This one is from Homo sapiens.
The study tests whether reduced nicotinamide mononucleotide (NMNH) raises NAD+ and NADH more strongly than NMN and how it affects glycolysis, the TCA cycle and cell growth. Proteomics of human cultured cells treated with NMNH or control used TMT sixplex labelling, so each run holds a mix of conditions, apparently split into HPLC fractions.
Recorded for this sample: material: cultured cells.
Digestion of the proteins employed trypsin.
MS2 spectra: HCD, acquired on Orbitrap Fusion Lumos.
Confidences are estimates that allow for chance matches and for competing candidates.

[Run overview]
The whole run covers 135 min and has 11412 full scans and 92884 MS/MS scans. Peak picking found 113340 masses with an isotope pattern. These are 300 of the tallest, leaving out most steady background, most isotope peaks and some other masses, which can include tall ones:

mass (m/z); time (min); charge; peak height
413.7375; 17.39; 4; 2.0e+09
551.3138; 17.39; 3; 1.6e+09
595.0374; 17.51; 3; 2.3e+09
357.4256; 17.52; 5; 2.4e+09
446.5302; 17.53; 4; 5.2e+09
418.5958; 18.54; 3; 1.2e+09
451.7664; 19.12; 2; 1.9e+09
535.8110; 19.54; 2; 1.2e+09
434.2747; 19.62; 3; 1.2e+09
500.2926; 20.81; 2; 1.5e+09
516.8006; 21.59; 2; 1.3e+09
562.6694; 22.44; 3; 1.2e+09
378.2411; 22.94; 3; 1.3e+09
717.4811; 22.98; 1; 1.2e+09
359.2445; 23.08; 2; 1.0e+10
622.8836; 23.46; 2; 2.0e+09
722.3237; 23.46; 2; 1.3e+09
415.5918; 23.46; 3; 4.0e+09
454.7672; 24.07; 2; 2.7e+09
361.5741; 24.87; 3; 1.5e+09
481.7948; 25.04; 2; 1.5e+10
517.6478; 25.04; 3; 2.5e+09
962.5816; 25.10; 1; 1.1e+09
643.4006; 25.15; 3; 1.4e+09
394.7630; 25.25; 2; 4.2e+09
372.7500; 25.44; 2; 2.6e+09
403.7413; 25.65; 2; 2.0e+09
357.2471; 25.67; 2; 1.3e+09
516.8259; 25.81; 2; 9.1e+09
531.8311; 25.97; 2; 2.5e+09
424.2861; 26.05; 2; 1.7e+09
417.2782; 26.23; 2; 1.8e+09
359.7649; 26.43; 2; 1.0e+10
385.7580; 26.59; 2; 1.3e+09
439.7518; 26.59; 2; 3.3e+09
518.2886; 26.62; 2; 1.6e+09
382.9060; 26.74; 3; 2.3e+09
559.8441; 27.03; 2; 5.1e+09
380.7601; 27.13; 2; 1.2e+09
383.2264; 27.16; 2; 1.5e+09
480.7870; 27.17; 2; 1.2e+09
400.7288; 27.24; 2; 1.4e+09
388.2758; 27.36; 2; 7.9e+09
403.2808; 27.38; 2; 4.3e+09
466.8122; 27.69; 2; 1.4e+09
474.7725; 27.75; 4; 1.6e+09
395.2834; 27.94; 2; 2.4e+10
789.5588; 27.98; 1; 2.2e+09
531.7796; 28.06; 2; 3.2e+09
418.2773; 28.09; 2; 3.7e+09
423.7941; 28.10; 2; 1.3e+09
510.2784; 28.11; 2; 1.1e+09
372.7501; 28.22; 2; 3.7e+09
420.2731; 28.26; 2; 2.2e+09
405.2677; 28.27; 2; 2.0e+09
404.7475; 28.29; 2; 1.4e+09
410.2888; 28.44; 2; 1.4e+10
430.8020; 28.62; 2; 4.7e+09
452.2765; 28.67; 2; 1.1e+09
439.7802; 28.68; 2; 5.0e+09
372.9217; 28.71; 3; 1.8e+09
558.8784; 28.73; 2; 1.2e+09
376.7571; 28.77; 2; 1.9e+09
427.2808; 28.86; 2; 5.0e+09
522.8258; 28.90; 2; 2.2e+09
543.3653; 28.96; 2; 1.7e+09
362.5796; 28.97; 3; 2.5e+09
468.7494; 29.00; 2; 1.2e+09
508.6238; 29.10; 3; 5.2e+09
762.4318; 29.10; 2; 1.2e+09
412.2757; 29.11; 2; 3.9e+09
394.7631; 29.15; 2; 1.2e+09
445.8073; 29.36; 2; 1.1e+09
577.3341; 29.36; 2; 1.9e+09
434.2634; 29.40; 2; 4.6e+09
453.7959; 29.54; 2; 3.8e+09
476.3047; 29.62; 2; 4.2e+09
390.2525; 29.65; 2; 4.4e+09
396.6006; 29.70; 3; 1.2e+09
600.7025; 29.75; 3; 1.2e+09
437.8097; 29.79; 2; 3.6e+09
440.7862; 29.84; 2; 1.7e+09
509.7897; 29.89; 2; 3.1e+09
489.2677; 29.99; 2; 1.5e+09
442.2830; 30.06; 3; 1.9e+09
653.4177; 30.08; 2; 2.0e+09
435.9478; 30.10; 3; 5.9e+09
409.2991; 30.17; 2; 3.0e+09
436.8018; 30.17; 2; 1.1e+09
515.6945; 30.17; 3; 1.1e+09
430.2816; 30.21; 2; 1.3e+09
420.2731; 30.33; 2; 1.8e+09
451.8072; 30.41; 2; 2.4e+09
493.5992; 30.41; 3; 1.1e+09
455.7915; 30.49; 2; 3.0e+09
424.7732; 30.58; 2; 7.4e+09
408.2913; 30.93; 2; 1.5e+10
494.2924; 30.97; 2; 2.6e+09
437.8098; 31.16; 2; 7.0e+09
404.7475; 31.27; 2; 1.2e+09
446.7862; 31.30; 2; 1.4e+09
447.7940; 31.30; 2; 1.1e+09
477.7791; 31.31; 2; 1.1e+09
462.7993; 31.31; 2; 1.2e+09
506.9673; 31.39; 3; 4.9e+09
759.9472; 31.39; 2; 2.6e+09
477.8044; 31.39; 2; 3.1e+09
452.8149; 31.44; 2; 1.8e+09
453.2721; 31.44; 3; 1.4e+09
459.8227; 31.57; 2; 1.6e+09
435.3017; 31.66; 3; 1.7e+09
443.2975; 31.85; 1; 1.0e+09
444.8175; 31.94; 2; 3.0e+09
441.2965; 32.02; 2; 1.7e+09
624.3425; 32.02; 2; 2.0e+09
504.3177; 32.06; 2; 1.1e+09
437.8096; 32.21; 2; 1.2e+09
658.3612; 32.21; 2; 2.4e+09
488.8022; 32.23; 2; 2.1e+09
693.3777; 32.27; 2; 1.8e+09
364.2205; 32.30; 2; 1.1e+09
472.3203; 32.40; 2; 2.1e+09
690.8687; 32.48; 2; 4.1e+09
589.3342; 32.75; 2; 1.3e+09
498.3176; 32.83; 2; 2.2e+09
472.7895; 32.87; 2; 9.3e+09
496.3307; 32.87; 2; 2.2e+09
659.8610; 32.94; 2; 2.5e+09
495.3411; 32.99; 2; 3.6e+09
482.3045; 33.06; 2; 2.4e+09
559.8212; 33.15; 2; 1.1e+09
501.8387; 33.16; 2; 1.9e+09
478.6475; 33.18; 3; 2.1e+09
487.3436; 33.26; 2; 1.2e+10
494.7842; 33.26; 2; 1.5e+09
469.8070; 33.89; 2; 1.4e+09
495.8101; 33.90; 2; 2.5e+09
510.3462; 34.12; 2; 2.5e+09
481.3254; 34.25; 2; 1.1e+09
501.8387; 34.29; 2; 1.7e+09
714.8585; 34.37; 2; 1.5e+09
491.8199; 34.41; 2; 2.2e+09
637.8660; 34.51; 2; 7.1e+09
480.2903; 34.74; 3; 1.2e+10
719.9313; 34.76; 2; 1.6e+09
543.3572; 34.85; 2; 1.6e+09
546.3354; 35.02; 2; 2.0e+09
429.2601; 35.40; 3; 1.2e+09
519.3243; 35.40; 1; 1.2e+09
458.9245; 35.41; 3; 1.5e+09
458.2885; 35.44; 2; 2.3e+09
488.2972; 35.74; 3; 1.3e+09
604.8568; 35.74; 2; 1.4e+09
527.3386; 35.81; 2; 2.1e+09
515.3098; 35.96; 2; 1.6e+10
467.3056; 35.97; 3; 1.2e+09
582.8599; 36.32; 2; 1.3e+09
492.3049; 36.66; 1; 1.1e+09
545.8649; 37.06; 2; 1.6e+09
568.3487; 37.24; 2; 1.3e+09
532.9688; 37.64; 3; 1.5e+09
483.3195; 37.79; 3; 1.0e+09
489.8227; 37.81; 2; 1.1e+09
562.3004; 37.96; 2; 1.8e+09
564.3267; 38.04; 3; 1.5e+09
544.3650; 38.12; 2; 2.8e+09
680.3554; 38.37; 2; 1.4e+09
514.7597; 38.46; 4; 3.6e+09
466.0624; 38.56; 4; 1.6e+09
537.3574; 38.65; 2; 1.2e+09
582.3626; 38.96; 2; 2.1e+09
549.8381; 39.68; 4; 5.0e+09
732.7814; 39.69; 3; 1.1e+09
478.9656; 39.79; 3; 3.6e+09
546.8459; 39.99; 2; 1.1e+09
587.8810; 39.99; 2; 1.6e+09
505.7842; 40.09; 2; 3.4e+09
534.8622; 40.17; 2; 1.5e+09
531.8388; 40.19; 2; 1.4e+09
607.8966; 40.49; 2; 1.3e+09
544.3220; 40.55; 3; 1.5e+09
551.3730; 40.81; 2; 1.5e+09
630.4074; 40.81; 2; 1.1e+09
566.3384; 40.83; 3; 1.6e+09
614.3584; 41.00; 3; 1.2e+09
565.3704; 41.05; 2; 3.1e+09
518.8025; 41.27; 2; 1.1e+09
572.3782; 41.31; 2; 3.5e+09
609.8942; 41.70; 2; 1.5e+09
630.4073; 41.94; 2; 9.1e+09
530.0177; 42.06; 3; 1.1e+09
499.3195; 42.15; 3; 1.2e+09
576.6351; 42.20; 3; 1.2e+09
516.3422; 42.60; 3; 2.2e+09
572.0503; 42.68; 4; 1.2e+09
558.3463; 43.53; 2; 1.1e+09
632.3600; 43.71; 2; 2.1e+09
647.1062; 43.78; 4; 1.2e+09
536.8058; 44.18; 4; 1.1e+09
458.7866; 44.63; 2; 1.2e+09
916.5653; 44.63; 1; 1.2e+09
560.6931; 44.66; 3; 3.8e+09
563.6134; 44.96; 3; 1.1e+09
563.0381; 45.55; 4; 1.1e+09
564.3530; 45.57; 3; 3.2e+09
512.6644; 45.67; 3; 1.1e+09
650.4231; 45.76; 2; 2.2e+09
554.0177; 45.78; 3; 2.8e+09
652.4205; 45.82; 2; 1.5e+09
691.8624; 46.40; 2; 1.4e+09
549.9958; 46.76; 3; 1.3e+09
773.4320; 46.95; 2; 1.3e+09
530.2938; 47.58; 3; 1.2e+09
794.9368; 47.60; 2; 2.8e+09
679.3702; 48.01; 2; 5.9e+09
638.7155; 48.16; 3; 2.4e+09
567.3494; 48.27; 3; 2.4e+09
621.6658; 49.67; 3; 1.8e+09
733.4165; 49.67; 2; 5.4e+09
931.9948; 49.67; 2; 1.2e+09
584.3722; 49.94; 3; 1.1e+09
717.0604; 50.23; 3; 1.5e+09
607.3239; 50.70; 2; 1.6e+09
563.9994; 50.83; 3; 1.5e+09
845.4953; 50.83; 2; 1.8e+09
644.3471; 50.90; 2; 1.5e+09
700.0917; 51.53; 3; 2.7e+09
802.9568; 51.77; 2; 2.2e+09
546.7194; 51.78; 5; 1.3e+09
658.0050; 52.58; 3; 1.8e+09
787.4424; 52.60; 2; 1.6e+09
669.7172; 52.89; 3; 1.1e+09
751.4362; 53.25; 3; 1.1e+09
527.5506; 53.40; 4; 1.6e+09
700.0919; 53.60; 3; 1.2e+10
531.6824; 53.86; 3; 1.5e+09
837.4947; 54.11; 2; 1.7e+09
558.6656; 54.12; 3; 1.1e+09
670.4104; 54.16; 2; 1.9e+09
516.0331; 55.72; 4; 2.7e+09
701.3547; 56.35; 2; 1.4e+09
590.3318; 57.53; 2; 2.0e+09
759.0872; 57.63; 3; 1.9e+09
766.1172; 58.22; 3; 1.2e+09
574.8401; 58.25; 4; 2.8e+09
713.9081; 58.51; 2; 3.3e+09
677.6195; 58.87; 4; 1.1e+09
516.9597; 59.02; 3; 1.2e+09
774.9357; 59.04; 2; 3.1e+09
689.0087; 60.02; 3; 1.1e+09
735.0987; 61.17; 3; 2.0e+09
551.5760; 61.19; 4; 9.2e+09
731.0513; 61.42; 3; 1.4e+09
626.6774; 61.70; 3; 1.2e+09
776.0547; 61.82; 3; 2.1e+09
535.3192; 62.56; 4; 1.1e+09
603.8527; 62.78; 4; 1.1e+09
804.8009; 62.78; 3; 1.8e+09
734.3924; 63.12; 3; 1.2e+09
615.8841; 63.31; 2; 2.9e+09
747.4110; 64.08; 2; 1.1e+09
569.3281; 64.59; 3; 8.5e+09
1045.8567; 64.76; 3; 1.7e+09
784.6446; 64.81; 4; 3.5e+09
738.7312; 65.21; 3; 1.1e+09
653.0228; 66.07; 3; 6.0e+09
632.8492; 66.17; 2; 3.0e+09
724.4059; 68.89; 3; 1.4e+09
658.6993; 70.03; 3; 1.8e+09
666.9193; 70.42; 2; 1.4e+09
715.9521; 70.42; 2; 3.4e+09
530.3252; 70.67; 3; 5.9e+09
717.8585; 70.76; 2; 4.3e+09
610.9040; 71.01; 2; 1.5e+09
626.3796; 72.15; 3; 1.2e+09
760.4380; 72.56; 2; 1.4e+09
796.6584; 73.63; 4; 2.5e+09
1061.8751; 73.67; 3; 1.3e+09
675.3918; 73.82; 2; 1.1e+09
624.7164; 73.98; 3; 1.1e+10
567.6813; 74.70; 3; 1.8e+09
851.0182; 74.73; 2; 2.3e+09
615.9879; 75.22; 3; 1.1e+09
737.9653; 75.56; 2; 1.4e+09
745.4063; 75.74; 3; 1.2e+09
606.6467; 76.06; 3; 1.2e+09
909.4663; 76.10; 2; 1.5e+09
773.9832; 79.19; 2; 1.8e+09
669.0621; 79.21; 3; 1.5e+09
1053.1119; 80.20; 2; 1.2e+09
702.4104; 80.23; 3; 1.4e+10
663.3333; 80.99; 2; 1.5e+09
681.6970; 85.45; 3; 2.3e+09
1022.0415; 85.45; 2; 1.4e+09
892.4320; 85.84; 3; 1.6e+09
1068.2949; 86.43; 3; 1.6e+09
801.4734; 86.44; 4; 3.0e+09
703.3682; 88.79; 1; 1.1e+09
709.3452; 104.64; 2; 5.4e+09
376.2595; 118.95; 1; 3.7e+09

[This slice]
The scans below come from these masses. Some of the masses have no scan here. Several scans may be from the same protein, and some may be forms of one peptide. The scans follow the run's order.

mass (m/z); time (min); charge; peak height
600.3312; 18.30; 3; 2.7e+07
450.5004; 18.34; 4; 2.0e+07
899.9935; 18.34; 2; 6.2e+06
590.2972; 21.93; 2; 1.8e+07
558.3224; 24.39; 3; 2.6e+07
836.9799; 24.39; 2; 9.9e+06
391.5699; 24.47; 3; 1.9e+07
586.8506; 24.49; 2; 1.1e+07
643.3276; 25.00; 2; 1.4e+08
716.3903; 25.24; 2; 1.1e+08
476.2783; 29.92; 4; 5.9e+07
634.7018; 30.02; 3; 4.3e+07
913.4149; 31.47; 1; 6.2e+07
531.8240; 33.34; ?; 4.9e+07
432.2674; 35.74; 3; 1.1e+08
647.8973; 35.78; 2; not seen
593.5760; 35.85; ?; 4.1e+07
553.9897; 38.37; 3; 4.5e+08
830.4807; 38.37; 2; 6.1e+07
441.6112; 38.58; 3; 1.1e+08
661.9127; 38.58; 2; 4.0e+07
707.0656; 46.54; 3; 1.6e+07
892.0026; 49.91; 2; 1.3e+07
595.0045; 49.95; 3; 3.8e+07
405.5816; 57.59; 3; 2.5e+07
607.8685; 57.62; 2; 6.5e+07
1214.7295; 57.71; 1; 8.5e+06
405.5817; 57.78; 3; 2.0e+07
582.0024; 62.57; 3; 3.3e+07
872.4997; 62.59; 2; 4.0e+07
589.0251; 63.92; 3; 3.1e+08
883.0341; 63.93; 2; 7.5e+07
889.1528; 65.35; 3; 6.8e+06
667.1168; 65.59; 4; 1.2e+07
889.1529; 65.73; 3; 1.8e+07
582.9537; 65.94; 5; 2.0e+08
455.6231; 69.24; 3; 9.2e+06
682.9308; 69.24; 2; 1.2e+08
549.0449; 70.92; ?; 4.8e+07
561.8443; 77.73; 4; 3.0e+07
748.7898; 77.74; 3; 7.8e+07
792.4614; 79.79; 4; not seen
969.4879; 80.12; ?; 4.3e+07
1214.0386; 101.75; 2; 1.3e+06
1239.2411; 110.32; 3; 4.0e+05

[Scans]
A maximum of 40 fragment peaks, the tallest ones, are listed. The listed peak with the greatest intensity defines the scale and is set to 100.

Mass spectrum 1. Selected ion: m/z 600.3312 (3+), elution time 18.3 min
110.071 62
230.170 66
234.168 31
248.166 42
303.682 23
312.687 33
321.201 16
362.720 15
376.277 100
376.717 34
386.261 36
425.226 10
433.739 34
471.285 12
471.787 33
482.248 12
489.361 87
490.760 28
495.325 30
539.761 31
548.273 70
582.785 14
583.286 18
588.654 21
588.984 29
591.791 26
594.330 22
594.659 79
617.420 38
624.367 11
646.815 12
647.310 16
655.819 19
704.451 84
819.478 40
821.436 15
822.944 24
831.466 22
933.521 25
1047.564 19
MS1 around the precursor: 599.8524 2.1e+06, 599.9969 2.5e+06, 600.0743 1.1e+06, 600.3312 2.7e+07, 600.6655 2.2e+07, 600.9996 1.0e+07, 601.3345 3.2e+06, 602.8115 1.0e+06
Call: HK[TMT6plex]EQNNDSQLK[TMT6plex] (firm)
Fragment matches: 376.277 y1+ | 489.361 y2+ | 617.420 y3+ | 704.451 y4+ | 819.478 y5+ | 933.521 y6+ | 1047.564 y7+ | 831.466 y10++ | 495.325 b2+ | 248.166 b2++ | 624.367 b3+ | 312.687 b3++ | 376.717 b4++ | 433.739 b5++ | 490.760 b6++ | 548.273 b7++ | 591.791 b8++ | 655.819 b9++ | 303.682 b3-H2O++ | 425.226 b5-NH3++ | 482.248 b6-NH3++ | 539.761 b7-NH3++ | 582.785 b8-H2O++ | 646.815 b9-H2O++ | 647.310 b9-NH3++ | 594.330 p-H2O+++ | 594.659 p-NH3+++ | 110.071 imm H | 230.170 tag ion | 583.286 b8-H2O++ 13C

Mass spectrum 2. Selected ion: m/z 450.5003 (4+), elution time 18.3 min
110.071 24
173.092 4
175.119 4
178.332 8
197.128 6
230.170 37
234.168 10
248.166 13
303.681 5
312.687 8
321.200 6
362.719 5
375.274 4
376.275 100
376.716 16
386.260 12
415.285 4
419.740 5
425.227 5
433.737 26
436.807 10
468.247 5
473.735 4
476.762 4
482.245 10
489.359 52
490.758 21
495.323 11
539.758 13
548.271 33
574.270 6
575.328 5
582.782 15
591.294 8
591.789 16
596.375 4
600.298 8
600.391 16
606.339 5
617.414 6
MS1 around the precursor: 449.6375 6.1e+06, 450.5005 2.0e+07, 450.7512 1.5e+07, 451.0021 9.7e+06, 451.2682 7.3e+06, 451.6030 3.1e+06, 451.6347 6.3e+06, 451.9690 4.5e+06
The same neutral mass as scan 1, at another charge and at about the same time. Shared peaks include that scan's b4++, b5++, b6++, b7++, b8++, y1+, y2+ and y3+.
Call: HK[TMT6plex]EQNNDSQLK[TMT6plex] (firm)
Fragment matches: 376.275 y1+ | 489.359 y2+ | 617.414 y3+ | 495.323 b2+ | 248.166 b2++ | 312.687 b3++ | 376.716 b4++ | 433.737 b5++ | 490.758 b6++ | 548.271 b7++ | 591.789 b8++ | 600.391 y3-NH3+ | 303.681 b3-H2O++ | 425.227 b5-NH3++ | 482.245 b6-NH3++ | 539.758 b7-NH3++ | 582.782 b8-H2O++ | 596.375 a3+ | 110.071 imm H | 230.170 tag ion

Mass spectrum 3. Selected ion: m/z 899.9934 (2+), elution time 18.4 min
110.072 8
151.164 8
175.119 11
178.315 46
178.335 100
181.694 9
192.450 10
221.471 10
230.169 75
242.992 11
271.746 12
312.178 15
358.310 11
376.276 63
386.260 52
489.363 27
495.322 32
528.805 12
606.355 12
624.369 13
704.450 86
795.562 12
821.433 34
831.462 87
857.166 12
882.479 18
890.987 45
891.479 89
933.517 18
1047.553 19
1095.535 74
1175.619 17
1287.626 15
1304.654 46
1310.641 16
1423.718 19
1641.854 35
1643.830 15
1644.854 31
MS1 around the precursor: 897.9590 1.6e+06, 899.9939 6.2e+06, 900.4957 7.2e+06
Same neutral mass as scan 2, in a different charge state and at about the same time. Shared peaks include scan 2's b2+, y1+ and y2+.
Call: HK[TMT6plex]EQNNDSQLK[TMT6plex] (firm)
Fragment matches: 376.276 y1+ | 489.363 y2+ | 704.450 y4+ | 933.517 y6+ | 1047.553 y7+ | 1175.619 y8+ | 1304.654 y9+ | 831.462 y10++ | 495.322 b2+ | 624.369 b3+ | 1095.535 b7+ | 1310.641 b9+ | 1423.718 b10+ | 1287.626 y9-NH3+ | 606.355 b3-H2O+ | 890.987 p-H2O++ | 891.479 p-NH3++ | 110.072 imm H | 230.169 tag ion

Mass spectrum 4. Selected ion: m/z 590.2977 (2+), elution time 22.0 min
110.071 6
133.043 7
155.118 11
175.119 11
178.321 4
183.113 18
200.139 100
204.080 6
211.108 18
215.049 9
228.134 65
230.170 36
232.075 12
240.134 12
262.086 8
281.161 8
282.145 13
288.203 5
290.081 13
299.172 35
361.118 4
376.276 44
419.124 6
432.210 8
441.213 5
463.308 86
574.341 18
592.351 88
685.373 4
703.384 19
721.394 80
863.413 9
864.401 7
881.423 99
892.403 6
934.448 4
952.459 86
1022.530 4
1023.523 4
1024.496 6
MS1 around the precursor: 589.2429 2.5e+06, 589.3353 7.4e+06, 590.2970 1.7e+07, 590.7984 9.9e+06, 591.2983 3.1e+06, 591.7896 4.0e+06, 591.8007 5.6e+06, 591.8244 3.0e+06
Call: NLAC[Carbamidomethyl]EESK[TMT6plex] (firm)
Fragment matches: 376.276 y1+ | 463.308 y2+ | 592.351 y3+ | 721.394 y4+ | 881.423 y5+ | 441.213 y5++ | 952.459 y6+ | 228.134 b2+ | 299.172 b3+ | 574.341 y3-H2O+ | 703.384 y4-H2O+ | 863.413 y5-H2O+ | 864.401 y5-NH3+ | 432.210 y5-H2O++ | 934.448 y6-H2O+ | 211.108 b2-NH3+ | 281.161 b3-H2O+ | 282.145 b3-NH3+ | 200.139 a2+ | 204.080 internal-AC[Carbamidomethyl]-CO | 232.075 internal-AC[Carbamidomethyl] | 262.086 internal-C[Carbamidomethyl]E-CO | 290.081 internal-C[Carbamidomethyl]E | 361.118 internal-AC[Carbamidomethyl]E | 419.124 internal-C[Carbamidomethyl]EE | 133.043 imm C(cam) | 230.170 tag ion

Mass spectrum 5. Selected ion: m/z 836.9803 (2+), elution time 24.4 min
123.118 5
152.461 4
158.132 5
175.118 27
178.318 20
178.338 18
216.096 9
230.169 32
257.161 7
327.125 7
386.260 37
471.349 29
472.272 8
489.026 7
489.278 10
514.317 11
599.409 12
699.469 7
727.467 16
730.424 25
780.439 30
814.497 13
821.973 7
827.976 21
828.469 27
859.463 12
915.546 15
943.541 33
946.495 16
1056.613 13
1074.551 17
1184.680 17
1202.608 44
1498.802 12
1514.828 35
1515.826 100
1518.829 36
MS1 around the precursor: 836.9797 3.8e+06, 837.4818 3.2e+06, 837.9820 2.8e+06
Call: LK[TMT6plex]QQSELQSQVR (firm)
Fragment matches: 175.118 y1+ | 489.278 y4+ | 730.424 y6+ | 859.463 y7+ | 946.495 y8+ | 1074.551 y9+ | 1202.608 y10+ | 780.439 y11++ | 471.349 b2+ | 599.409 b3+ | 727.467 b4+ | 814.497 b5+ | 943.541 b6+ | 472.272 b6++ | 1056.613 b7+ | 1184.680 b8+ | 257.161 y2-NH3+ | 699.469 a4+ | 915.546 a6+ | 827.976 p-H2O++ | 828.469 p-NH3++ | 216.096 internal-QS | 230.169 tag ion

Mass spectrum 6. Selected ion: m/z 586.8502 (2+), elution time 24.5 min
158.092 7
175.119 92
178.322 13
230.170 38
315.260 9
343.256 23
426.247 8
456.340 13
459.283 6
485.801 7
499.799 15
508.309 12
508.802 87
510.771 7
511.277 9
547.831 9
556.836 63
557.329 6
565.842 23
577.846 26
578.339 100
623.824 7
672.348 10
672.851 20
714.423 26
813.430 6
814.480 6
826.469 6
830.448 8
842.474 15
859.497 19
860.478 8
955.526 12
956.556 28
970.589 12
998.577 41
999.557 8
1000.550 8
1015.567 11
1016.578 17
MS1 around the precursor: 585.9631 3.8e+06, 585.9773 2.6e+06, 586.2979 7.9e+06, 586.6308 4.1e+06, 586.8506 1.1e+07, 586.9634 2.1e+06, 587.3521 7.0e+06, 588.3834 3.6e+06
Call: [TMT6plex]-LLEEQRR (good)
Fragment matches: 175.119 y1+ | 459.283 y3+ | 830.448 y6+ | 343.256 b1+ | 456.340 b2+ | 714.423 b4+ | 842.474 b5+ | 998.577 b6+ | 499.799 b6++ | 158.092 y1-NH3+ | 813.430 y6-NH3+ | 315.260 a1+ | 970.589 a6+ | 577.846 p-H2O++ | 578.339 p-NH3++ | 230.170 tag ion

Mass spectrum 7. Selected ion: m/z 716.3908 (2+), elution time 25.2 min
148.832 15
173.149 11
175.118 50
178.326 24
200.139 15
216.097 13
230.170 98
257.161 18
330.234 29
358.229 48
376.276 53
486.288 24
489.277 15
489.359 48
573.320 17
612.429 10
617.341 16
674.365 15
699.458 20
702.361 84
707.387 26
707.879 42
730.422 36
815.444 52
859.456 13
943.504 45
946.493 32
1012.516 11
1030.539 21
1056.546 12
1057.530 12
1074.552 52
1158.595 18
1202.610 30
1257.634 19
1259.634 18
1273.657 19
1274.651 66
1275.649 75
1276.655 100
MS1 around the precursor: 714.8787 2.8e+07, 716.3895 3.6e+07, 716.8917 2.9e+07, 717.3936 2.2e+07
Compared with scan 5, the neutral mass is about 241.18 Da lighter. Recurring here: scan 5's y1+, y4+, y6+, y7+, y8+ and y9+. Shifted by that mass: that scan's b3+ to 358.229 (b1+ here), b4+ to 486.288 (b2+ here), b5+ to 573.320 (b3+ here), b6+ to 702.361 (b4+ here), b7+ to 815.444 (b5+ here).
Call: [TMT6plex]-QQSELQSQVR (firm)
Fragment matches: 175.118 y1+ | 489.277 y4+ | 617.341 y5+ | 730.422 y6+ | 859.456 y7+ | 946.493 y8+ | 1074.552 y9+ | 358.229 b1+ | 486.288 b2+ | 573.320 b3+ | 702.361 b4+ | 815.444 b5+ | 943.504 b6+ | 1030.539 b7+ | 1158.595 b8+ | 257.161 y2-NH3+ | 1056.546 y9-H2O+ | 1057.530 y9-NH3+ | 1012.516 b7-H2O+ | 330.234 a1+ | 674.365 a4+ | 707.387 p-H2O++ | 707.879 p-NH3++ | 216.097 internal-QS | 230.170 tag ion

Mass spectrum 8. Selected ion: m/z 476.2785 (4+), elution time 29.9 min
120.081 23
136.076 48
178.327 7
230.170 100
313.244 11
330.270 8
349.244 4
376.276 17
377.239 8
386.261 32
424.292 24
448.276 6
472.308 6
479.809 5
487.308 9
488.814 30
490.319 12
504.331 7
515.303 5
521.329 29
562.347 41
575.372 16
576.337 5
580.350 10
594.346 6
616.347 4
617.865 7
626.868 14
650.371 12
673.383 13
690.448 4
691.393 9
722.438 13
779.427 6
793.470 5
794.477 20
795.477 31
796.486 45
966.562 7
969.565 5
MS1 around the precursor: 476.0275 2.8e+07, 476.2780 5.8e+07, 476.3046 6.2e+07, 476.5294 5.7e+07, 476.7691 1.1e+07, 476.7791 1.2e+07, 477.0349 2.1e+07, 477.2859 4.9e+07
Call: YK[TMT6plex]EEFEK[TMT6plex]NK[TMT6plex] (firm)
Fragment matches: 376.276 y1+ | 490.319 y2+ | 424.292 y3++ | 488.814 y4++ | 562.347 y5++ | 626.868 y6++ | 691.393 y7++ | 580.350 y8+++ | 521.329 b2+ | 650.371 b3+ | 472.308 y2-H2O+ | 479.809 y4-H2O++ | 617.865 y6-H2O++ | 487.308 internal-K[TMT6plex]E | 616.347 internal-K[TMT6plex]EE | 120.081 imm F | 136.076 imm Y | 230.170 tag ion

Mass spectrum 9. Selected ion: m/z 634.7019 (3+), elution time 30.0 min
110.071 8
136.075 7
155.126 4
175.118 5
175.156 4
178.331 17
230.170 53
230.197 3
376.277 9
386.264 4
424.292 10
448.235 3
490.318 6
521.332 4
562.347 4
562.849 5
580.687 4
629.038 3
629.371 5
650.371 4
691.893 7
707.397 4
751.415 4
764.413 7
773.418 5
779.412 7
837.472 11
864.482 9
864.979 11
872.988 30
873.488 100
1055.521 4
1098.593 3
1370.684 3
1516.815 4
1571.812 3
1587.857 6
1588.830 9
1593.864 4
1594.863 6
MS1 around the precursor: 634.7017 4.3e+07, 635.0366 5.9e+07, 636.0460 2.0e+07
The same neutral mass as scan 8, at another charge and at about the same time. Recurring here: that scan's b2+, b3+, y1+, y2+, y3++ and y5++.
Call: YK[TMT6plex]EEFEK[TMT6plex]NK[TMT6plex] (good)
Fragment matches: 376.277 y1+ | 490.318 y2+ | 424.292 y3++ | 562.347 y5++ | 521.332 b2+ | 650.371 b3+ | 779.412 b4+ | 1055.521 b6+ | 751.415 a4+ | 136.075 imm Y | 230.170 tag ion

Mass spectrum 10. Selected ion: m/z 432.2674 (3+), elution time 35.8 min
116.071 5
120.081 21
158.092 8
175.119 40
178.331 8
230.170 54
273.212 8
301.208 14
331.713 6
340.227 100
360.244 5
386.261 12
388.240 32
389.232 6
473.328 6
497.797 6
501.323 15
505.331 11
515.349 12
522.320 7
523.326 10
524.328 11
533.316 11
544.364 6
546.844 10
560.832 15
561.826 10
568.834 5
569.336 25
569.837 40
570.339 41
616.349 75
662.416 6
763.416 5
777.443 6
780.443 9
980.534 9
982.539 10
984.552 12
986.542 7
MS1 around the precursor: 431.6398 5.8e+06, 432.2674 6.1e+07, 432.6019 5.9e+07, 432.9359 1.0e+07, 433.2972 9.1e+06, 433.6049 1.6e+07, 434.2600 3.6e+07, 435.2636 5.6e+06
Call: [TMT6plex]-ASLDFK[TMT6plex]R (tentative); alternatively [TMT6plex]-ASIDFK[TMT6plex]R (tentative)
Fragment matches, assuming the first: 175.119 y1+ | 340.227 y3++ | 497.797 y6++ | 301.208 b1+ | 388.240 b2+ | 501.323 b3+ | 616.349 b4+ | 763.416 b5+ | 158.092 y1-NH3+ | 515.349 y2-NH3+ | 662.416 y3-NH3+ | 331.713 y3-NH3++ | 777.443 y4-NH3+ | 273.212 a1+ | 360.244 a2+ | 473.328 a3+ | 505.331 internal-FK[TMT6plex] | 120.081 imm F | 230.170 tag ion

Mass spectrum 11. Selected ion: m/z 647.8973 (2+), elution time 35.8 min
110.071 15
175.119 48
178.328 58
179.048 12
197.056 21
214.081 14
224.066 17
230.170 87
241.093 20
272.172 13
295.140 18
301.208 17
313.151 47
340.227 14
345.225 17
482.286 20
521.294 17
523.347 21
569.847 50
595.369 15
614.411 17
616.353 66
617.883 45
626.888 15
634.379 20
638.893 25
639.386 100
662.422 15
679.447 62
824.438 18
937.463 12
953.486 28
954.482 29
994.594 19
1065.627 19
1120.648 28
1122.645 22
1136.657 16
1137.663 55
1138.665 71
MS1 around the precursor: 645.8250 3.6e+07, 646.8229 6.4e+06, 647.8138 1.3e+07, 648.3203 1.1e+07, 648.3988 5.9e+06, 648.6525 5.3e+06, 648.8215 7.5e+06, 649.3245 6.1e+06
Call: [TMT6plex]-ASLDFK[TMT6plex]R (tentative); alternatively [TMT6plex]-ASIDFK[TMT6plex]R (tentative)
Fragment matches, assuming the first: 175.119 y1+ | 679.447 y3+ | 994.594 y6+ | 301.208 b1+ | 616.353 b4+ | 662.422 y3-NH3+ | 638.893 p-H2O++ | 639.386 p-NH3++ | 230.170 tag ion

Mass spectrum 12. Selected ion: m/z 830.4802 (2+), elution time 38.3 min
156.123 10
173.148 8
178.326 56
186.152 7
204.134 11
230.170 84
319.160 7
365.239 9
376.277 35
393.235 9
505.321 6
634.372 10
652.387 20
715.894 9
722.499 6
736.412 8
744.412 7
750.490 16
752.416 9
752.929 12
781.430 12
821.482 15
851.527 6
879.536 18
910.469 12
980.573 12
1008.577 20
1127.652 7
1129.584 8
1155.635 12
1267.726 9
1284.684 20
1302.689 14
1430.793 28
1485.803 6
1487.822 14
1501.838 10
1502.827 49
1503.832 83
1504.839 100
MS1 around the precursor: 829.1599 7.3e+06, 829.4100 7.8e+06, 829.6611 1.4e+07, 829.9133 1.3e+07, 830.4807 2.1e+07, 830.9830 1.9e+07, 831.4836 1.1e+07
Call: [TMT6plex]-YK[TMT6plex]EEFEK[TMT6plex] (firm)
Fragment matches: 376.277 y1+ | 505.321 y2+ | 652.387 y3+ | 781.430 y4+ | 910.469 y5+ | 1267.726 y6+ | 634.372 y6++ | 393.235 b1+ | 750.490 b2+ | 879.536 b3+ | 1008.577 b4+ | 1155.635 b5+ | 1284.684 b6+ | 365.239 a1+ | 722.499 a2+ | 851.527 a3+ | 1127.652 a5+ | 821.482 p-H2O++ | 230.170 tag ion

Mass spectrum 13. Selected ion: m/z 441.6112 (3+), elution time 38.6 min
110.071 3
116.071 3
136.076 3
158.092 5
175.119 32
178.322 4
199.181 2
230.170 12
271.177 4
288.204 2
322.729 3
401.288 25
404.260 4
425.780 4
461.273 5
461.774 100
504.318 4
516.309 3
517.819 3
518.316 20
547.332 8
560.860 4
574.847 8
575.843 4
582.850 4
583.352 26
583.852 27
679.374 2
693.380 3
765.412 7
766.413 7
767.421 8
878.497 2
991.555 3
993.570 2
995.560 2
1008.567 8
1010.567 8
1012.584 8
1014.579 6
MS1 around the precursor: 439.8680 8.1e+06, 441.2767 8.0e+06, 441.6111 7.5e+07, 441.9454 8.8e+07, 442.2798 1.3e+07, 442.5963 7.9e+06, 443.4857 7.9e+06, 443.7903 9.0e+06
Call: [TMT6plex]-GK[TMT6plex]YDLLR (firm)
Fragment matches: 175.119 y1+ | 288.204 y2+ | 401.288 y3+ | 516.309 y4+ | 679.374 y5+ | 322.729 b2++ | 404.260 b3++ | 461.774 b4++ | 518.316 b5++ | 158.092 y1-NH3+ | 271.177 y2-NH3+ | 136.076 imm Y | 230.170 tag ion

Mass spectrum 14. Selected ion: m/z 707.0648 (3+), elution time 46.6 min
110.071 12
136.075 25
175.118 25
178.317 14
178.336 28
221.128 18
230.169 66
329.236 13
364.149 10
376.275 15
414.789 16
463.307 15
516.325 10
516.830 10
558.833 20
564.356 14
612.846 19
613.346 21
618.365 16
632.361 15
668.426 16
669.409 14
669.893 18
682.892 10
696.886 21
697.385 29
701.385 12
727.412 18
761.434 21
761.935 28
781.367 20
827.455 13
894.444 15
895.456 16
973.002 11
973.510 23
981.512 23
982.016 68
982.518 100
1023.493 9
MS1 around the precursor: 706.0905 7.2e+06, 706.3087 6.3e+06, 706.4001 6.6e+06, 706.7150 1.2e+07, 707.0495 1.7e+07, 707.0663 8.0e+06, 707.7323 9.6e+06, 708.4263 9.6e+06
Call: [TMT6plex]-LK[TMT6plex]QAC[Carbamidomethyl]GFEYTSK[TMT6plex] (firm)
Fragment matches: 376.275 y1+ | 463.307 y2+ | 564.356 y3+ | 727.412 y4+ | 414.789 b3++ | 558.833 b6++ | 632.361 b7++ | 696.886 b8++ | 701.385 p-NH3+++ | 136.075 imm Y | 230.169 tag ion | 697.385 b8++ 13C

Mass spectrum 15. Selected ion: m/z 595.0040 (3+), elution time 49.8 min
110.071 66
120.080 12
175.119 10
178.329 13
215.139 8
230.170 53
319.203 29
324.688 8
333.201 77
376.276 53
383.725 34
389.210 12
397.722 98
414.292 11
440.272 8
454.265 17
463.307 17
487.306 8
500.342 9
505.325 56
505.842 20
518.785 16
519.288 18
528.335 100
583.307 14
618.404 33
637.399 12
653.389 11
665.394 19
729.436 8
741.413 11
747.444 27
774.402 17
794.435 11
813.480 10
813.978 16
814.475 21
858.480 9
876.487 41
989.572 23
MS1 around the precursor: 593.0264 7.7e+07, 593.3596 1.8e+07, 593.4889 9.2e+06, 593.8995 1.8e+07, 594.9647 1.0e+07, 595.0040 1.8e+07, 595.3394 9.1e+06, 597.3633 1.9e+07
Call: [TMT6plex]-ALNHEIEELEK[TMT6plex] (firm)
Fragment matches: 376.276 y1+ | 618.404 y3+ | 747.444 y4+ | 876.487 y5+ | 989.572 y6+ | 414.292 b2+ | 528.335 b3+ | 665.394 b4+ | 333.201 b4++ | 794.435 b5+ | 397.722 b5++ | 454.265 b6++ | 518.785 b7++ | 583.307 b8++ | 487.306 y2-H2O+ | 729.436 y4-H2O+ | 858.480 y5-H2O+ | 324.688 b4-NH3++ | 389.210 b5-NH3++ | 500.342 a3+ | 637.399 a4+ | 110.071 imm H | 230.170 tag ion | 519.288 b7++ 13C

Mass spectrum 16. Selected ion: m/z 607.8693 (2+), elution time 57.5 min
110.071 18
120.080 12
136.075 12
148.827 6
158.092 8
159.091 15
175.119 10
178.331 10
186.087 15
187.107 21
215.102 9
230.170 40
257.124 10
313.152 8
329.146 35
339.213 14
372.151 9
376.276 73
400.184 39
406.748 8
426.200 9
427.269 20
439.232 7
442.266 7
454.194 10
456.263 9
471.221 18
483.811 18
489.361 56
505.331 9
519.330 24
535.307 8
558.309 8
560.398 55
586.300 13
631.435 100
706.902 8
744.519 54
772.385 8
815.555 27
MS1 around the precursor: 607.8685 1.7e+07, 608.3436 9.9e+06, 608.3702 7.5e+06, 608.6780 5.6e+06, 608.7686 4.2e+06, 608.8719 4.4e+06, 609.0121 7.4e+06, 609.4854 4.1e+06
Call: DVNAAIAAIK[TMT6plex] (firm)
Fragment matches: 376.276 y1+ | 489.361 y2+ | 560.398 y3+ | 631.435 y4+ | 744.519 y5+ | 815.555 y6+ | 215.102 b2+ | 329.146 b3+ | 400.184 b4+ | 471.221 b5+ | 454.194 b5-NH3+ | 187.107 a2+ | 158.092 internal-NA-CO | 186.087 internal-NA | 257.124 internal-NAA | 230.170 tag ion

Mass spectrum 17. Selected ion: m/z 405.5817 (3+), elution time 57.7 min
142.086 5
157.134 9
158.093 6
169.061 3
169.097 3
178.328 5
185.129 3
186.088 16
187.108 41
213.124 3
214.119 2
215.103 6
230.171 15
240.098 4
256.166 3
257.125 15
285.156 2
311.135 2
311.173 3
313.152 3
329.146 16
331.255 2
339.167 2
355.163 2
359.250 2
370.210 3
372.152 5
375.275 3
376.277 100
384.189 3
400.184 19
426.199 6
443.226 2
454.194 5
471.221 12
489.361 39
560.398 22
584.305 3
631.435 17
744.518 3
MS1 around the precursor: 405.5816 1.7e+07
Same neutral mass as scan 16, in a different charge state and at about the same time. Shared peaks include that scan's b3+, b4+, b5+, y1+, y2+, y3+, y4+ and y5+.
Call: DVNAAIAAIK[TMT6plex] (firm)
Fragment matches: 376.277 y1+ | 489.361 y2+ | 560.398 y3+ | 631.435 y4+ | 744.518 y5+ | 215.103 b2+ | 329.146 b3+ | 400.184 b4+ | 471.221 b5+ | 584.305 b6+ | 359.250 y1-NH3+ | 311.135 b3-H2O+ | 454.194 b5-NH3+ | 187.108 a2+ | 443.226 a5+ | 157.134 internal-AI-CO | 158.093 internal-NA-CO | 185.129 internal-AI | 186.088 internal-NA | 214.119 internal-VN | 256.166 internal-AAI | 257.125 internal-NAA | 285.156 internal-VNA | 370.210 internal-NAAI | 230.171 tag ion

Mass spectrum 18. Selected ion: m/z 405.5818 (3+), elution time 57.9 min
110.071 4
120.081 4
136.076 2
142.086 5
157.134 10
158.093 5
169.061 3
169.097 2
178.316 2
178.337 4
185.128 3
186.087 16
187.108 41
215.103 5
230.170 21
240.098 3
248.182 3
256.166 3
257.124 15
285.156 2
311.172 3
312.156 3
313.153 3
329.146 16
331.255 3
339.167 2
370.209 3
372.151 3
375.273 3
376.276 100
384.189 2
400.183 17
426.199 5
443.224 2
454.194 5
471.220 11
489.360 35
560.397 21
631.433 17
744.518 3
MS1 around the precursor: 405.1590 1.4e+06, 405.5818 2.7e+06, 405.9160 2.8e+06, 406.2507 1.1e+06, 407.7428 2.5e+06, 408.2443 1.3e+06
The same precursor as scan 17 and at about the same time. Recurring here: scan 17's b3+, b4+, b5+, y1+, y2+, y3+, y4+ and y5+.
Call: DVNAAIAAIK[TMT6plex] (firm)
Fragment matches: 376.276 y1+ | 489.360 y2+ | 560.397 y3+ | 631.433 y4+ | 744.518 y5+ | 215.103 b2+ | 329.146 b3+ | 400.183 b4+ | 471.220 b5+ | 454.194 b5-NH3+ | 187.108 a2+ | 443.224 a5+ | 157.134 internal-AI-CO | 158.093 internal-NA-CO | 185.128 internal-AI | 186.087 internal-NA | 256.166 internal-AAI | 257.124 internal-NAA | 285.156 internal-VNA | 370.209 internal-NAAI | 230.170 tag ion

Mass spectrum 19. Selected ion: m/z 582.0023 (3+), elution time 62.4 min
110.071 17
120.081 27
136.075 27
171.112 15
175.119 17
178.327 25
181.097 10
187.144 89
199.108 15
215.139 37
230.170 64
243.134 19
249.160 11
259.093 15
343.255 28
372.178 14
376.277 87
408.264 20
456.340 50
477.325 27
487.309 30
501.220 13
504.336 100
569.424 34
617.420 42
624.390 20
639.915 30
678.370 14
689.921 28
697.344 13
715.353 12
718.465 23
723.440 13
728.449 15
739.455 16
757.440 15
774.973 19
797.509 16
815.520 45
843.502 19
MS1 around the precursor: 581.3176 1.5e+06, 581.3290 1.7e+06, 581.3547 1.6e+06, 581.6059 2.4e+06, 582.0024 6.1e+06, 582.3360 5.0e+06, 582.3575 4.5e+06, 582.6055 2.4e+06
Call: TILEEEITPTIQK[TMT6plex] (firm)
Fragment matches: 376.277 y1+ | 504.336 y2+ | 617.420 y3+ | 718.465 y4+ | 815.520 y5+ | 408.264 y5++ | 215.139 b2+ | 715.353 b6+ | 487.309 y2-NH3+ | 797.509 y5-H2O+ | 697.344 b6-H2O+ | 187.144 a2+ | 171.112 internal-TP-CO | 181.097 internal-TP-H2O | 199.108 internal-TP | 243.134 internal-LE | 259.093 internal-EE | 372.178 internal-LEE | 501.220 internal-LEEE | 230.170 tag ion

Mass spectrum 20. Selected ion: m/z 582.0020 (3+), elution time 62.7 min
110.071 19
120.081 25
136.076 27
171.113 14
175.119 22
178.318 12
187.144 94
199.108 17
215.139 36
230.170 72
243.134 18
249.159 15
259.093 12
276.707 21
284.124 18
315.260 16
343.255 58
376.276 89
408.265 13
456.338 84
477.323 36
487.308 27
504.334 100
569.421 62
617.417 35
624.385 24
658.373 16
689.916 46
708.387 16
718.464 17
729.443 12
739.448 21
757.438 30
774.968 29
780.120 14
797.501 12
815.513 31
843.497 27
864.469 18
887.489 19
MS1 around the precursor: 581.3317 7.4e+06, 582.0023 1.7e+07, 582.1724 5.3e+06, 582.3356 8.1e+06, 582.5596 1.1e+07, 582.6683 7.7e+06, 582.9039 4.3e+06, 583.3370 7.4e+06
Same precursor as scan 19 and at about the same time. Recurring here: scan 19's b2+, y1+, y2+, y3+, y4+, y5+ and y5++.
Call: TILEEEITPTIQK[TMT6plex] (firm)
Fragment matches: 376.276 y1+ | 504.334 y2+ | 617.417 y3+ | 718.464 y4+ | 815.513 y5+ | 408.265 y5++ | 215.139 b2+ | 487.308 y2-NH3+ | 797.501 y5-H2O+ | 187.144 a2+ | 230.170 tag ion

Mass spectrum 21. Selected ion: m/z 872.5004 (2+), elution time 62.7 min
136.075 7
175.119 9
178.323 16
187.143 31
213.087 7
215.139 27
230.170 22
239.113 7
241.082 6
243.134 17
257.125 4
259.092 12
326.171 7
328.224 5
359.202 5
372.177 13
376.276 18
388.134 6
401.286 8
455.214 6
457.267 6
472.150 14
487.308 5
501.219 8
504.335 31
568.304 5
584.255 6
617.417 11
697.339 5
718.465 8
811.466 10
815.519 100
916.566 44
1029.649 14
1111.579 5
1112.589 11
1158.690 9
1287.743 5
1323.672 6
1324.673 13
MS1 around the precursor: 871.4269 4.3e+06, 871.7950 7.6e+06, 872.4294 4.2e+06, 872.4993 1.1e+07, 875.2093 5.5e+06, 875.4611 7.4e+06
The same neutral mass as scan 19, at another charge and at about the same time. Recurring here: that scan's b2+, y1+, y2+, y3+, y4+ and y5+.
Call: TILEEEITPTIQK[TMT6plex] (firm)
Fragment matches: 376.276 y1+ | 504.335 y2+ | 617.417 y3+ | 718.465 y4+ | 815.519 y5+ | 916.566 y6+ | 1029.649 y7+ | 1158.690 y8+ | 1287.743 y9+ | 215.139 b2+ | 328.224 b3+ | 457.267 b4+ | 487.308 y2-NH3+ | 568.304 b5-H2O+ | 697.339 b6-H2O+ | 187.143 a2+ | 241.082 internal-EE-H2O | 243.134 internal-LE | 259.092 internal-EE | 372.177 internal-LEE | 388.134 internal-EEE | 501.219 internal-LEEE | 230.170 tag ion

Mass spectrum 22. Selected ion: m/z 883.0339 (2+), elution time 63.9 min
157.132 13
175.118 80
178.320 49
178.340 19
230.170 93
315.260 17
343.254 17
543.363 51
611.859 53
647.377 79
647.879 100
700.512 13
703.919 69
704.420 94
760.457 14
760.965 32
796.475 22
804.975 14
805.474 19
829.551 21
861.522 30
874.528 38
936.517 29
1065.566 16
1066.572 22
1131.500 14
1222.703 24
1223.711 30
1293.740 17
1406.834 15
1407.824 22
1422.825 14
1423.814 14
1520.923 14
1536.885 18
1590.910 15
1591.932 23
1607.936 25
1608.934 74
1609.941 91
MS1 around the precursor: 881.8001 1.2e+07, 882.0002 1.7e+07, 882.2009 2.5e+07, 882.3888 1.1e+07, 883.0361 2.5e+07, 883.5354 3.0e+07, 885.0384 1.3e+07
Call: [TMT6plex]-LK[TMT6plex]ETYEALLAR (firm)
Fragment matches: 175.118 y1+ | 543.363 y5+ | 936.517 y8+ | 1065.566 y9+ | 1422.825 y10+ | 343.254 b1+ | 700.512 b2+ | 829.551 b3+ | 1222.703 b6+ | 611.859 b6++ | 1293.740 b7+ | 647.377 b7++ | 1406.834 b8+ | 703.919 b8++ | 760.457 b9++ | 315.260 a1+ | 874.528 p-NH3++ | 230.170 tag ion | 647.879 b7++ 13C | 704.420 b8++ 13C | 1223.711 b6+ 13C

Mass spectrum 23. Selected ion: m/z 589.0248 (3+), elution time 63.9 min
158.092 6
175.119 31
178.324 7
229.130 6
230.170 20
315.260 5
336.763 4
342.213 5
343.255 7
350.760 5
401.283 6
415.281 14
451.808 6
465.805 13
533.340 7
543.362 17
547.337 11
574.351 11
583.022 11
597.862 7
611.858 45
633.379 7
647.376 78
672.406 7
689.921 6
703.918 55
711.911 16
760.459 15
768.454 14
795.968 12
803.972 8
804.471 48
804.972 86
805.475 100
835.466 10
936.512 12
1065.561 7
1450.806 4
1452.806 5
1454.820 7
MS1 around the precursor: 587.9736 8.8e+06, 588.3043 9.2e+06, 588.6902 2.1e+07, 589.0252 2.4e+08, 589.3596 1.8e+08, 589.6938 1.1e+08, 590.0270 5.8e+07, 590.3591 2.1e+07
The same neutral mass as scan 22, at another charge and at about the same time. Recurring here: scan 22's b6++, b7++, b8++, b9++, y1+, y5+, y8+ and y9+.
Call: [TMT6plex]-LK[TMT6plex]ETYEALLAR (firm)
Fragment matches: 175.119 y1+ | 543.362 y5+ | 672.406 y6+ | 835.466 y7+ | 936.512 y8+ | 1065.561 y9+ | 711.911 y10++ | 343.255 b1+ | 350.760 b2++ | 415.281 b3++ | 465.805 b4++ | 547.337 b5++ | 611.858 b6++ | 647.376 b7++ | 703.918 b8++ | 760.459 b9++ | 158.092 y1-NH3+ | 229.130 y2-NH3+ | 342.213 y3-NH3+ | 315.260 a1+ | 583.022 p-H2O+++ | 230.170 tag ion

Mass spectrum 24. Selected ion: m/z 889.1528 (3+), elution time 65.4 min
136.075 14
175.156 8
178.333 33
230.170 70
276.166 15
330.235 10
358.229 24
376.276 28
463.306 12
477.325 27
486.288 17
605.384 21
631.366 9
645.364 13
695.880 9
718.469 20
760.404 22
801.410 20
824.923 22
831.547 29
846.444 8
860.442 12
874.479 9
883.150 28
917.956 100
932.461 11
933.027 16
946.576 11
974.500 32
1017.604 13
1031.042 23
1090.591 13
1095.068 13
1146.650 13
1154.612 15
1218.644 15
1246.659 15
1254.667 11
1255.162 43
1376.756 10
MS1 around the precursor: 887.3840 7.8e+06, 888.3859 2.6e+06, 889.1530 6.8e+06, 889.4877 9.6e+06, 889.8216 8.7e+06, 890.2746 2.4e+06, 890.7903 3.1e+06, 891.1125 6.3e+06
Call: [TMT6plex]-QQWEMK[TMT6plex]TEEADLLQTK[TMT6plex] (firm)
Fragment matches: 376.276 y1+ | 477.325 y2+ | 605.384 y3+ | 718.469 y4+ | 831.547 y5+ | 946.576 y6+ | 1017.604 y7+ | 1146.650 y8+ | 1376.756 y10+ | 933.027 y12++ | 1090.591 y14++ | 1154.612 y15++ | 358.229 b1+ | 486.288 b2+ | 801.410 b4+ | 932.461 b5+ | 645.364 b6++ | 695.880 b7++ | 760.404 b8++ | 824.923 b9++ | 860.442 b10++ | 917.956 b11++ | 974.500 b12++ | 1031.042 b13++ | 1095.068 b14++ | 330.235 a1+ | 883.150 p-H2O+++ | 230.170 tag ion

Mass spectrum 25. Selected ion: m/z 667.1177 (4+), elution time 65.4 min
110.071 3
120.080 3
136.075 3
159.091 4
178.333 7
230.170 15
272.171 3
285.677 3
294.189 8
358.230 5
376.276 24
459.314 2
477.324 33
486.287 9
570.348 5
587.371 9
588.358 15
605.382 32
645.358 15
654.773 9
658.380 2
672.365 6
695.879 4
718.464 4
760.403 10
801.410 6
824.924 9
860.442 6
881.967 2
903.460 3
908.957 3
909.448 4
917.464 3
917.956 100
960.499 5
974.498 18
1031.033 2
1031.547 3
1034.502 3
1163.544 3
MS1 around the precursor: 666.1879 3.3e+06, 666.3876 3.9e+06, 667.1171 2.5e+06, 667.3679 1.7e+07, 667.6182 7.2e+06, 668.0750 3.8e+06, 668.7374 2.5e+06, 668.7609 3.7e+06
Same neutral mass as scan 24, at another charge and at about the same time. The peaks in common include that scan's b10++, b11++, b12++, b13++, y1+, y2+, y3+ and y4+.
Call: [TMT6plex]-QQWEMK[TMT6plex]TEEADLLQTK[TMT6plex] (firm)
Fragment matches: 376.276 y1+ | 477.324 y2+ | 605.382 y3+ | 718.464 y4+ | 358.230 b1+ | 486.287 b2+ | 672.365 b3+ | 801.410 b4+ | 645.358 b6++ | 695.879 b7++ | 760.403 b8++ | 824.924 b9++ | 860.442 b10++ | 917.956 b11++ | 974.498 b12++ | 1031.033 b13++ | 459.314 y2-H2O+ | 587.371 y3-H2O+ | 588.358 y3-NH3+ | 294.189 y3-H2O++ | 908.957 b11-H2O++ | 909.448 b11-NH3++ | 159.091 imm W | 230.170 tag ion

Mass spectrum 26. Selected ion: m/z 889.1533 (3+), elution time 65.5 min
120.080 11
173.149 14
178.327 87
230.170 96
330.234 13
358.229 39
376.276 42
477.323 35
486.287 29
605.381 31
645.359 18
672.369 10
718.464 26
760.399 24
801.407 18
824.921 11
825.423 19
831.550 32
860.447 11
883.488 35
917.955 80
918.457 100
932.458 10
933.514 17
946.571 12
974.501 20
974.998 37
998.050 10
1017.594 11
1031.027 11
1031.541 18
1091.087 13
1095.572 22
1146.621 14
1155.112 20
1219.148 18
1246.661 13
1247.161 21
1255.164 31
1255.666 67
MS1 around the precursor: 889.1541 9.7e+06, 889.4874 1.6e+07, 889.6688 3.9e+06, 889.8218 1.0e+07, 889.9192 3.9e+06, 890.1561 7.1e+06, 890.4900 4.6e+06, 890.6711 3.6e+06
The same precursor as scan 24 and at about the same time. Recurring here: scan 24's b12++, b13++, y1+, y2+, y3+, y4+, y5+ and y6+.
Call: [TMT6plex]-QQWEMK[TMT6plex]TEEADLLQTK[TMT6plex] (firm)
Fragment matches: 376.276 y1+ | 477.323 y2+ | 605.381 y3+ | 718.464 y4+ | 831.550 y5+ | 946.571 y6+ | 358.229 b1+ | 486.287 b2+ | 672.369 b3+ | 801.407 b4+ | 932.458 b5+ | 645.359 b6++ | 760.399 b8++ | 824.921 b9++ | 860.447 b10++ | 917.955 b11++ | 974.501 b12++ | 1031.027 b13++ | 330.234 a1+ | 883.488 p-NH3+++ | 230.170 tag ion | 825.423 b9++ 13C | 918.457 b11++ 13C | 974.998 b12++ 13C

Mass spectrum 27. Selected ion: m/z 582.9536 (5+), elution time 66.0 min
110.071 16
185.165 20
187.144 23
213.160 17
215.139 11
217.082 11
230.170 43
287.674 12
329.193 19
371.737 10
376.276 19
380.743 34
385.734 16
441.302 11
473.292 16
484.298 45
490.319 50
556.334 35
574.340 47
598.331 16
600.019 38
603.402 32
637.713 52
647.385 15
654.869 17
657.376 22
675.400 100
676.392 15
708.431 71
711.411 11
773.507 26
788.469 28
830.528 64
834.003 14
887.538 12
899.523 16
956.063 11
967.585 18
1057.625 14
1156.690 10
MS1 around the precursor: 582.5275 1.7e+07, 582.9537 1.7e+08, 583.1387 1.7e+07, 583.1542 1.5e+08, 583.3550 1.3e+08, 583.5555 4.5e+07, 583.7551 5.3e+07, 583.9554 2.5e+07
Call: no reliable match

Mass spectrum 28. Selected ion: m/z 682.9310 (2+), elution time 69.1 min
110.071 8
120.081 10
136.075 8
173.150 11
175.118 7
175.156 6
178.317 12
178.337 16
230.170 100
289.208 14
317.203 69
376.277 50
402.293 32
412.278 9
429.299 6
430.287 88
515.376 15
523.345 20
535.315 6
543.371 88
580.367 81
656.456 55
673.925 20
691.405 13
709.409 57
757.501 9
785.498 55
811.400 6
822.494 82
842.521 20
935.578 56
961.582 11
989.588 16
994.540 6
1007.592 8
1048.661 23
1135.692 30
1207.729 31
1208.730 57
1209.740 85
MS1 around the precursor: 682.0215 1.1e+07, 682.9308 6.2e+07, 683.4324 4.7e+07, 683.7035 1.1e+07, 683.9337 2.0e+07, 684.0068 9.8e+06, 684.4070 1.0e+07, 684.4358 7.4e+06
Call: [TMT6plex]-SIILEGFK[TMT6plex] (firm)
Fragment matches: 376.277 y1+ | 523.345 y2+ | 580.367 y3+ | 709.409 y4+ | 822.494 y5+ | 935.578 y6+ | 1048.661 y7+ | 317.203 b1+ | 430.287 b2+ | 543.371 b3+ | 656.456 b4+ | 785.498 b5+ | 842.521 b6+ | 989.588 b7+ | 691.405 y4-H2O+ | 412.278 b2-H2O+ | 289.208 a1+ | 402.293 a2+ | 515.376 a3+ | 757.501 a5+ | 673.925 p-H2O++ | 120.081 imm F | 230.170 tag ion

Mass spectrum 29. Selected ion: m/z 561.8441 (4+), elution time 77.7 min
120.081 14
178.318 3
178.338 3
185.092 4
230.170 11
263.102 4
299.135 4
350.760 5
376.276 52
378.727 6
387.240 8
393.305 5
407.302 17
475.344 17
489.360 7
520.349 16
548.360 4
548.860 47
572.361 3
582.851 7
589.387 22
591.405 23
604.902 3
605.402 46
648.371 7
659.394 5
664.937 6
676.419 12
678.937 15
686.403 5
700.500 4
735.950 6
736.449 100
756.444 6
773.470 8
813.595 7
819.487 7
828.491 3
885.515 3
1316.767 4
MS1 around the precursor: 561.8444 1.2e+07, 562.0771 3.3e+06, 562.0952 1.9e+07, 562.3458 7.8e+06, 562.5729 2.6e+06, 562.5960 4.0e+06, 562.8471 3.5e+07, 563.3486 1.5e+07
Call: [TMT6plex]-LK[TMT6plex]IPEGLFDPSNVK[TMT6plex] (firm)
Fragment matches: 376.276 y1+ | 475.344 y2+ | 589.387 y3+ | 676.419 y4+ | 773.470 y5+ | 387.240 y5++ | 350.760 b2++ | 813.595 b3+ | 407.302 b3++ | 520.349 b5++ | 548.860 b6++ | 605.402 b7++ | 678.937 b8++ | 736.449 b9++ | 828.491 b11++ | 885.515 b12++ | 572.361 y3-NH3+ | 659.394 y4-NH3+ | 756.444 y5-NH3+ | 378.727 y5-NH3++ | 819.487 b11-H2O++ | 185.092 internal-PS | 263.102 internal-FD | 299.135 internal-PSN | 120.081 imm F | 230.170 tag ion

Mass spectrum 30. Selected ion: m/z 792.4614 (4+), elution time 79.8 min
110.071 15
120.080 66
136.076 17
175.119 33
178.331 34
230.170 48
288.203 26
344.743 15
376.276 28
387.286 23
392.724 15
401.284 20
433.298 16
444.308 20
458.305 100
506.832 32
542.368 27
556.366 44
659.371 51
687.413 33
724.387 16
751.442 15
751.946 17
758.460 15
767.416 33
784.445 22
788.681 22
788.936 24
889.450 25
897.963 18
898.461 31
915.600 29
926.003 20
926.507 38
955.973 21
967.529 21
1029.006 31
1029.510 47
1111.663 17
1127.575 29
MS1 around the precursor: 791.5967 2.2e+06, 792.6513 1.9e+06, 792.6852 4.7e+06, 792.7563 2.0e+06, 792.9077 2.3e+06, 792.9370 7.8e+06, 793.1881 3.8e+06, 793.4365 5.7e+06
Call: unassigned

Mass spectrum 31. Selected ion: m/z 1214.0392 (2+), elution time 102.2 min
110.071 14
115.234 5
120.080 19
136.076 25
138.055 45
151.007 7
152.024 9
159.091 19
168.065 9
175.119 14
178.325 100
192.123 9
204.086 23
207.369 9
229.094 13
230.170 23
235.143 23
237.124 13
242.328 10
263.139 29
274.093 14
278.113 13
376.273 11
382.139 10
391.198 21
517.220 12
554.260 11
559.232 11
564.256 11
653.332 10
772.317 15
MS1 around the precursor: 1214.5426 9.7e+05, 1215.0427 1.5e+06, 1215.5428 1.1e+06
Call: no confident match

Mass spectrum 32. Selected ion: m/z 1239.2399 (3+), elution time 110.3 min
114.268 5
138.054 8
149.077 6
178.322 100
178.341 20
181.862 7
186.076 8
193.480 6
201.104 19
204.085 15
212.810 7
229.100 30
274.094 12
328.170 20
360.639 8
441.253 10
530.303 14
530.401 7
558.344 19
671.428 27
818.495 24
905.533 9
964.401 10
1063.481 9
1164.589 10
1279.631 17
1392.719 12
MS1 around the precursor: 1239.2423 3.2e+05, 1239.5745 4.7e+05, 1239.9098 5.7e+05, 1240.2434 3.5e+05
Call: [TMT6plex]-LGSAIFSSGDDLGEDDEDAPMITGFSDDVPMVIA (tentative)
Fragment matches: 530.303 y5+ | 558.344 b4+ | 671.428 b5+ | 818.495 b6+ | 905.533 b7+ | 1279.631 b11+ | 1392.719 b12+ | 328.170 internal-VPM | 441.253 internal-PMVI

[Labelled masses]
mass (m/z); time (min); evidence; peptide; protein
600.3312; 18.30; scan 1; HK[TMT6plex]EQNNDSQLK[TMT6plex]; SMC2
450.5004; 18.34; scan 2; HK[TMT6plex]EQNNDSQLK[TMT6plex]; SMC2
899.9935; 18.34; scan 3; HK[TMT6plex]EQNNDSQLK[TMT6plex]; SMC2
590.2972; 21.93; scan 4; NLAC[Carbamidomethyl]EESK[TMT6plex]; SMC2
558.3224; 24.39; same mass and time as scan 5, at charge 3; LK[TMT6plex]QQSELQSQVR; LASP1
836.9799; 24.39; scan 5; LK[TMT6plex]QQSELQSQVR; LASP1
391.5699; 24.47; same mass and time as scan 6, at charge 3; [TMT6plex]-LLEEQRR; CUL1 (or a close relative)
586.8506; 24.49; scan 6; [TMT6plex]-LLEEQRR; CUL1 (or a close relative)
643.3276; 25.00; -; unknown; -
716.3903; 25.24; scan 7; [TMT6plex]-QQSELQSQVR; LASP1
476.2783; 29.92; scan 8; YK[TMT6plex]EEFEK[TMT6plex]NK[TMT6plex]; LASP1
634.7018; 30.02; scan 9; YK[TMT6plex]EEFEK[TMT6plex]NK[TMT6plex]; LASP1
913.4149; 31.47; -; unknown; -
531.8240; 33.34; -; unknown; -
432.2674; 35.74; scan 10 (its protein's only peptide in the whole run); [TMT6plex]-ASLDFK[TMT6plex]R (I or L uncertain); SMN1 (or a close relative) (rests on one peptide)
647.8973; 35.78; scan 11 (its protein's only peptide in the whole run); [TMT6plex]-ASLDFK[TMT6plex]R (I or L uncertain); SMN1 (or a close relative) (rests on one peptide)
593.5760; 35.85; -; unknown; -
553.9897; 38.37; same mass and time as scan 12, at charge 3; [TMT6plex]-YK[TMT6plex]EEFEK[TMT6plex]; LASP1
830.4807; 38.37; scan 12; [TMT6plex]-YK[TMT6plex]EEFEK[TMT6plex]; LASP1
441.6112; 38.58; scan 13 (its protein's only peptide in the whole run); [TMT6plex]-GK[TMT6plex]YDLLR; MRPS22 (rests on one peptide)
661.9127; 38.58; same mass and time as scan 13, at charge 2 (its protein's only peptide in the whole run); [TMT6plex]-GK[TMT6plex]YDLLR; MRPS22 (rests on one peptide)
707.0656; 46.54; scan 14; [TMT6plex]-LK[TMT6plex]QAC[Carbamidomethyl]GFEYTSK[TMT6plex]; CUL1
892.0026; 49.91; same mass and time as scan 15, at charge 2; [TMT6plex]-ALNHEIEELEK[TMT6plex]; SMC2
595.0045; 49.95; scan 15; [TMT6plex]-ALNHEIEELEK[TMT6plex]; SMC2
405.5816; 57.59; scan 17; DVNAAIAAIK[TMT6plex]; TUBA4A
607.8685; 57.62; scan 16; DVNAAIAAIK[TMT6plex]; TUBA4A
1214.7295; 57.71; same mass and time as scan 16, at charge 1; DVNAAIAAIK[TMT6plex]; TUBA4A
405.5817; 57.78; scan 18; DVNAAIAAIK[TMT6plex]; TUBA4A
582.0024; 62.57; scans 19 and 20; TILEEEITPTIQK[TMT6plex]; SMC2
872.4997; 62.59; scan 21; TILEEEITPTIQK[TMT6plex]; SMC2
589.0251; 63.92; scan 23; [TMT6plex]-LK[TMT6plex]ETYEALLAR; SMC2
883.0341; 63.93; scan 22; [TMT6plex]-LK[TMT6plex]ETYEALLAR; SMC2
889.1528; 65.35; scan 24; [TMT6plex]-QQWEMK[TMT6plex]TEEADLLQTK[TMT6plex]; SMC2
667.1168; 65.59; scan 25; [TMT6plex]-QQWEMK[TMT6plex]TEEADLLQTK[TMT6plex]; SMC2
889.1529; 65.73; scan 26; [TMT6plex]-QQWEMK[TMT6plex]TEEADLLQTK[TMT6plex]; SMC2
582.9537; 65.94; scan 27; unknown; -
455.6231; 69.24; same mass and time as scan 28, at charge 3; [TMT6plex]-SIILEGFK[TMT6plex]; SMC2
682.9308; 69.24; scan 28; [TMT6plex]-SIILEGFK[TMT6plex]; SMC2
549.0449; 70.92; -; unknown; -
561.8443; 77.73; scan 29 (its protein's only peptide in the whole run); [TMT6plex]-LK[TMT6plex]IPEGLFDPSNVK[TMT6plex]; ACTL6A (rests on one peptide)
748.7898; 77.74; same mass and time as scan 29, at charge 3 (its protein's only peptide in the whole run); [TMT6plex]-LK[TMT6plex]IPEGLFDPSNVK[TMT6plex]; ACTL6A (rests on one peptide)
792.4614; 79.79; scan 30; unknown; -
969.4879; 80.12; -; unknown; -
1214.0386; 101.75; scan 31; unknown; -
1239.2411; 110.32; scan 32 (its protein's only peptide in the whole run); [TMT6plex]-LGSAIFSSGDDLGEDDEDAPMITGFSDDVPMVIA (uncertain); SORL1, if the peptide is right (rests on one peptide)

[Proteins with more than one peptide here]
- Scans 1, 2, 3, 4, 15, 19, 20, 21, 22, 23, 24, 25, 26 and 28: 7 peptides of Structural maintenance of chromosomes protein 2 (SMC2, O95347). These scans cover residues 5-12, 197-209, 276-286, 323-330, 492-502, 717-732 and 899-909 of its 1197 residues.
- Scans 5, 7, 8, 9 and 12: 4 peptides of LIM and SH3 domain protein 1 (LASP1, Q14847). These scans cover residues 74-94 of its 261 residues.
- Scans 6 and 14: 2 peptides of Cullin-1 (CUL1, Q13616). These scans cover residues 268-274 and 492-503 of its 776 residues. 1 of the peptides could also come from a close relative.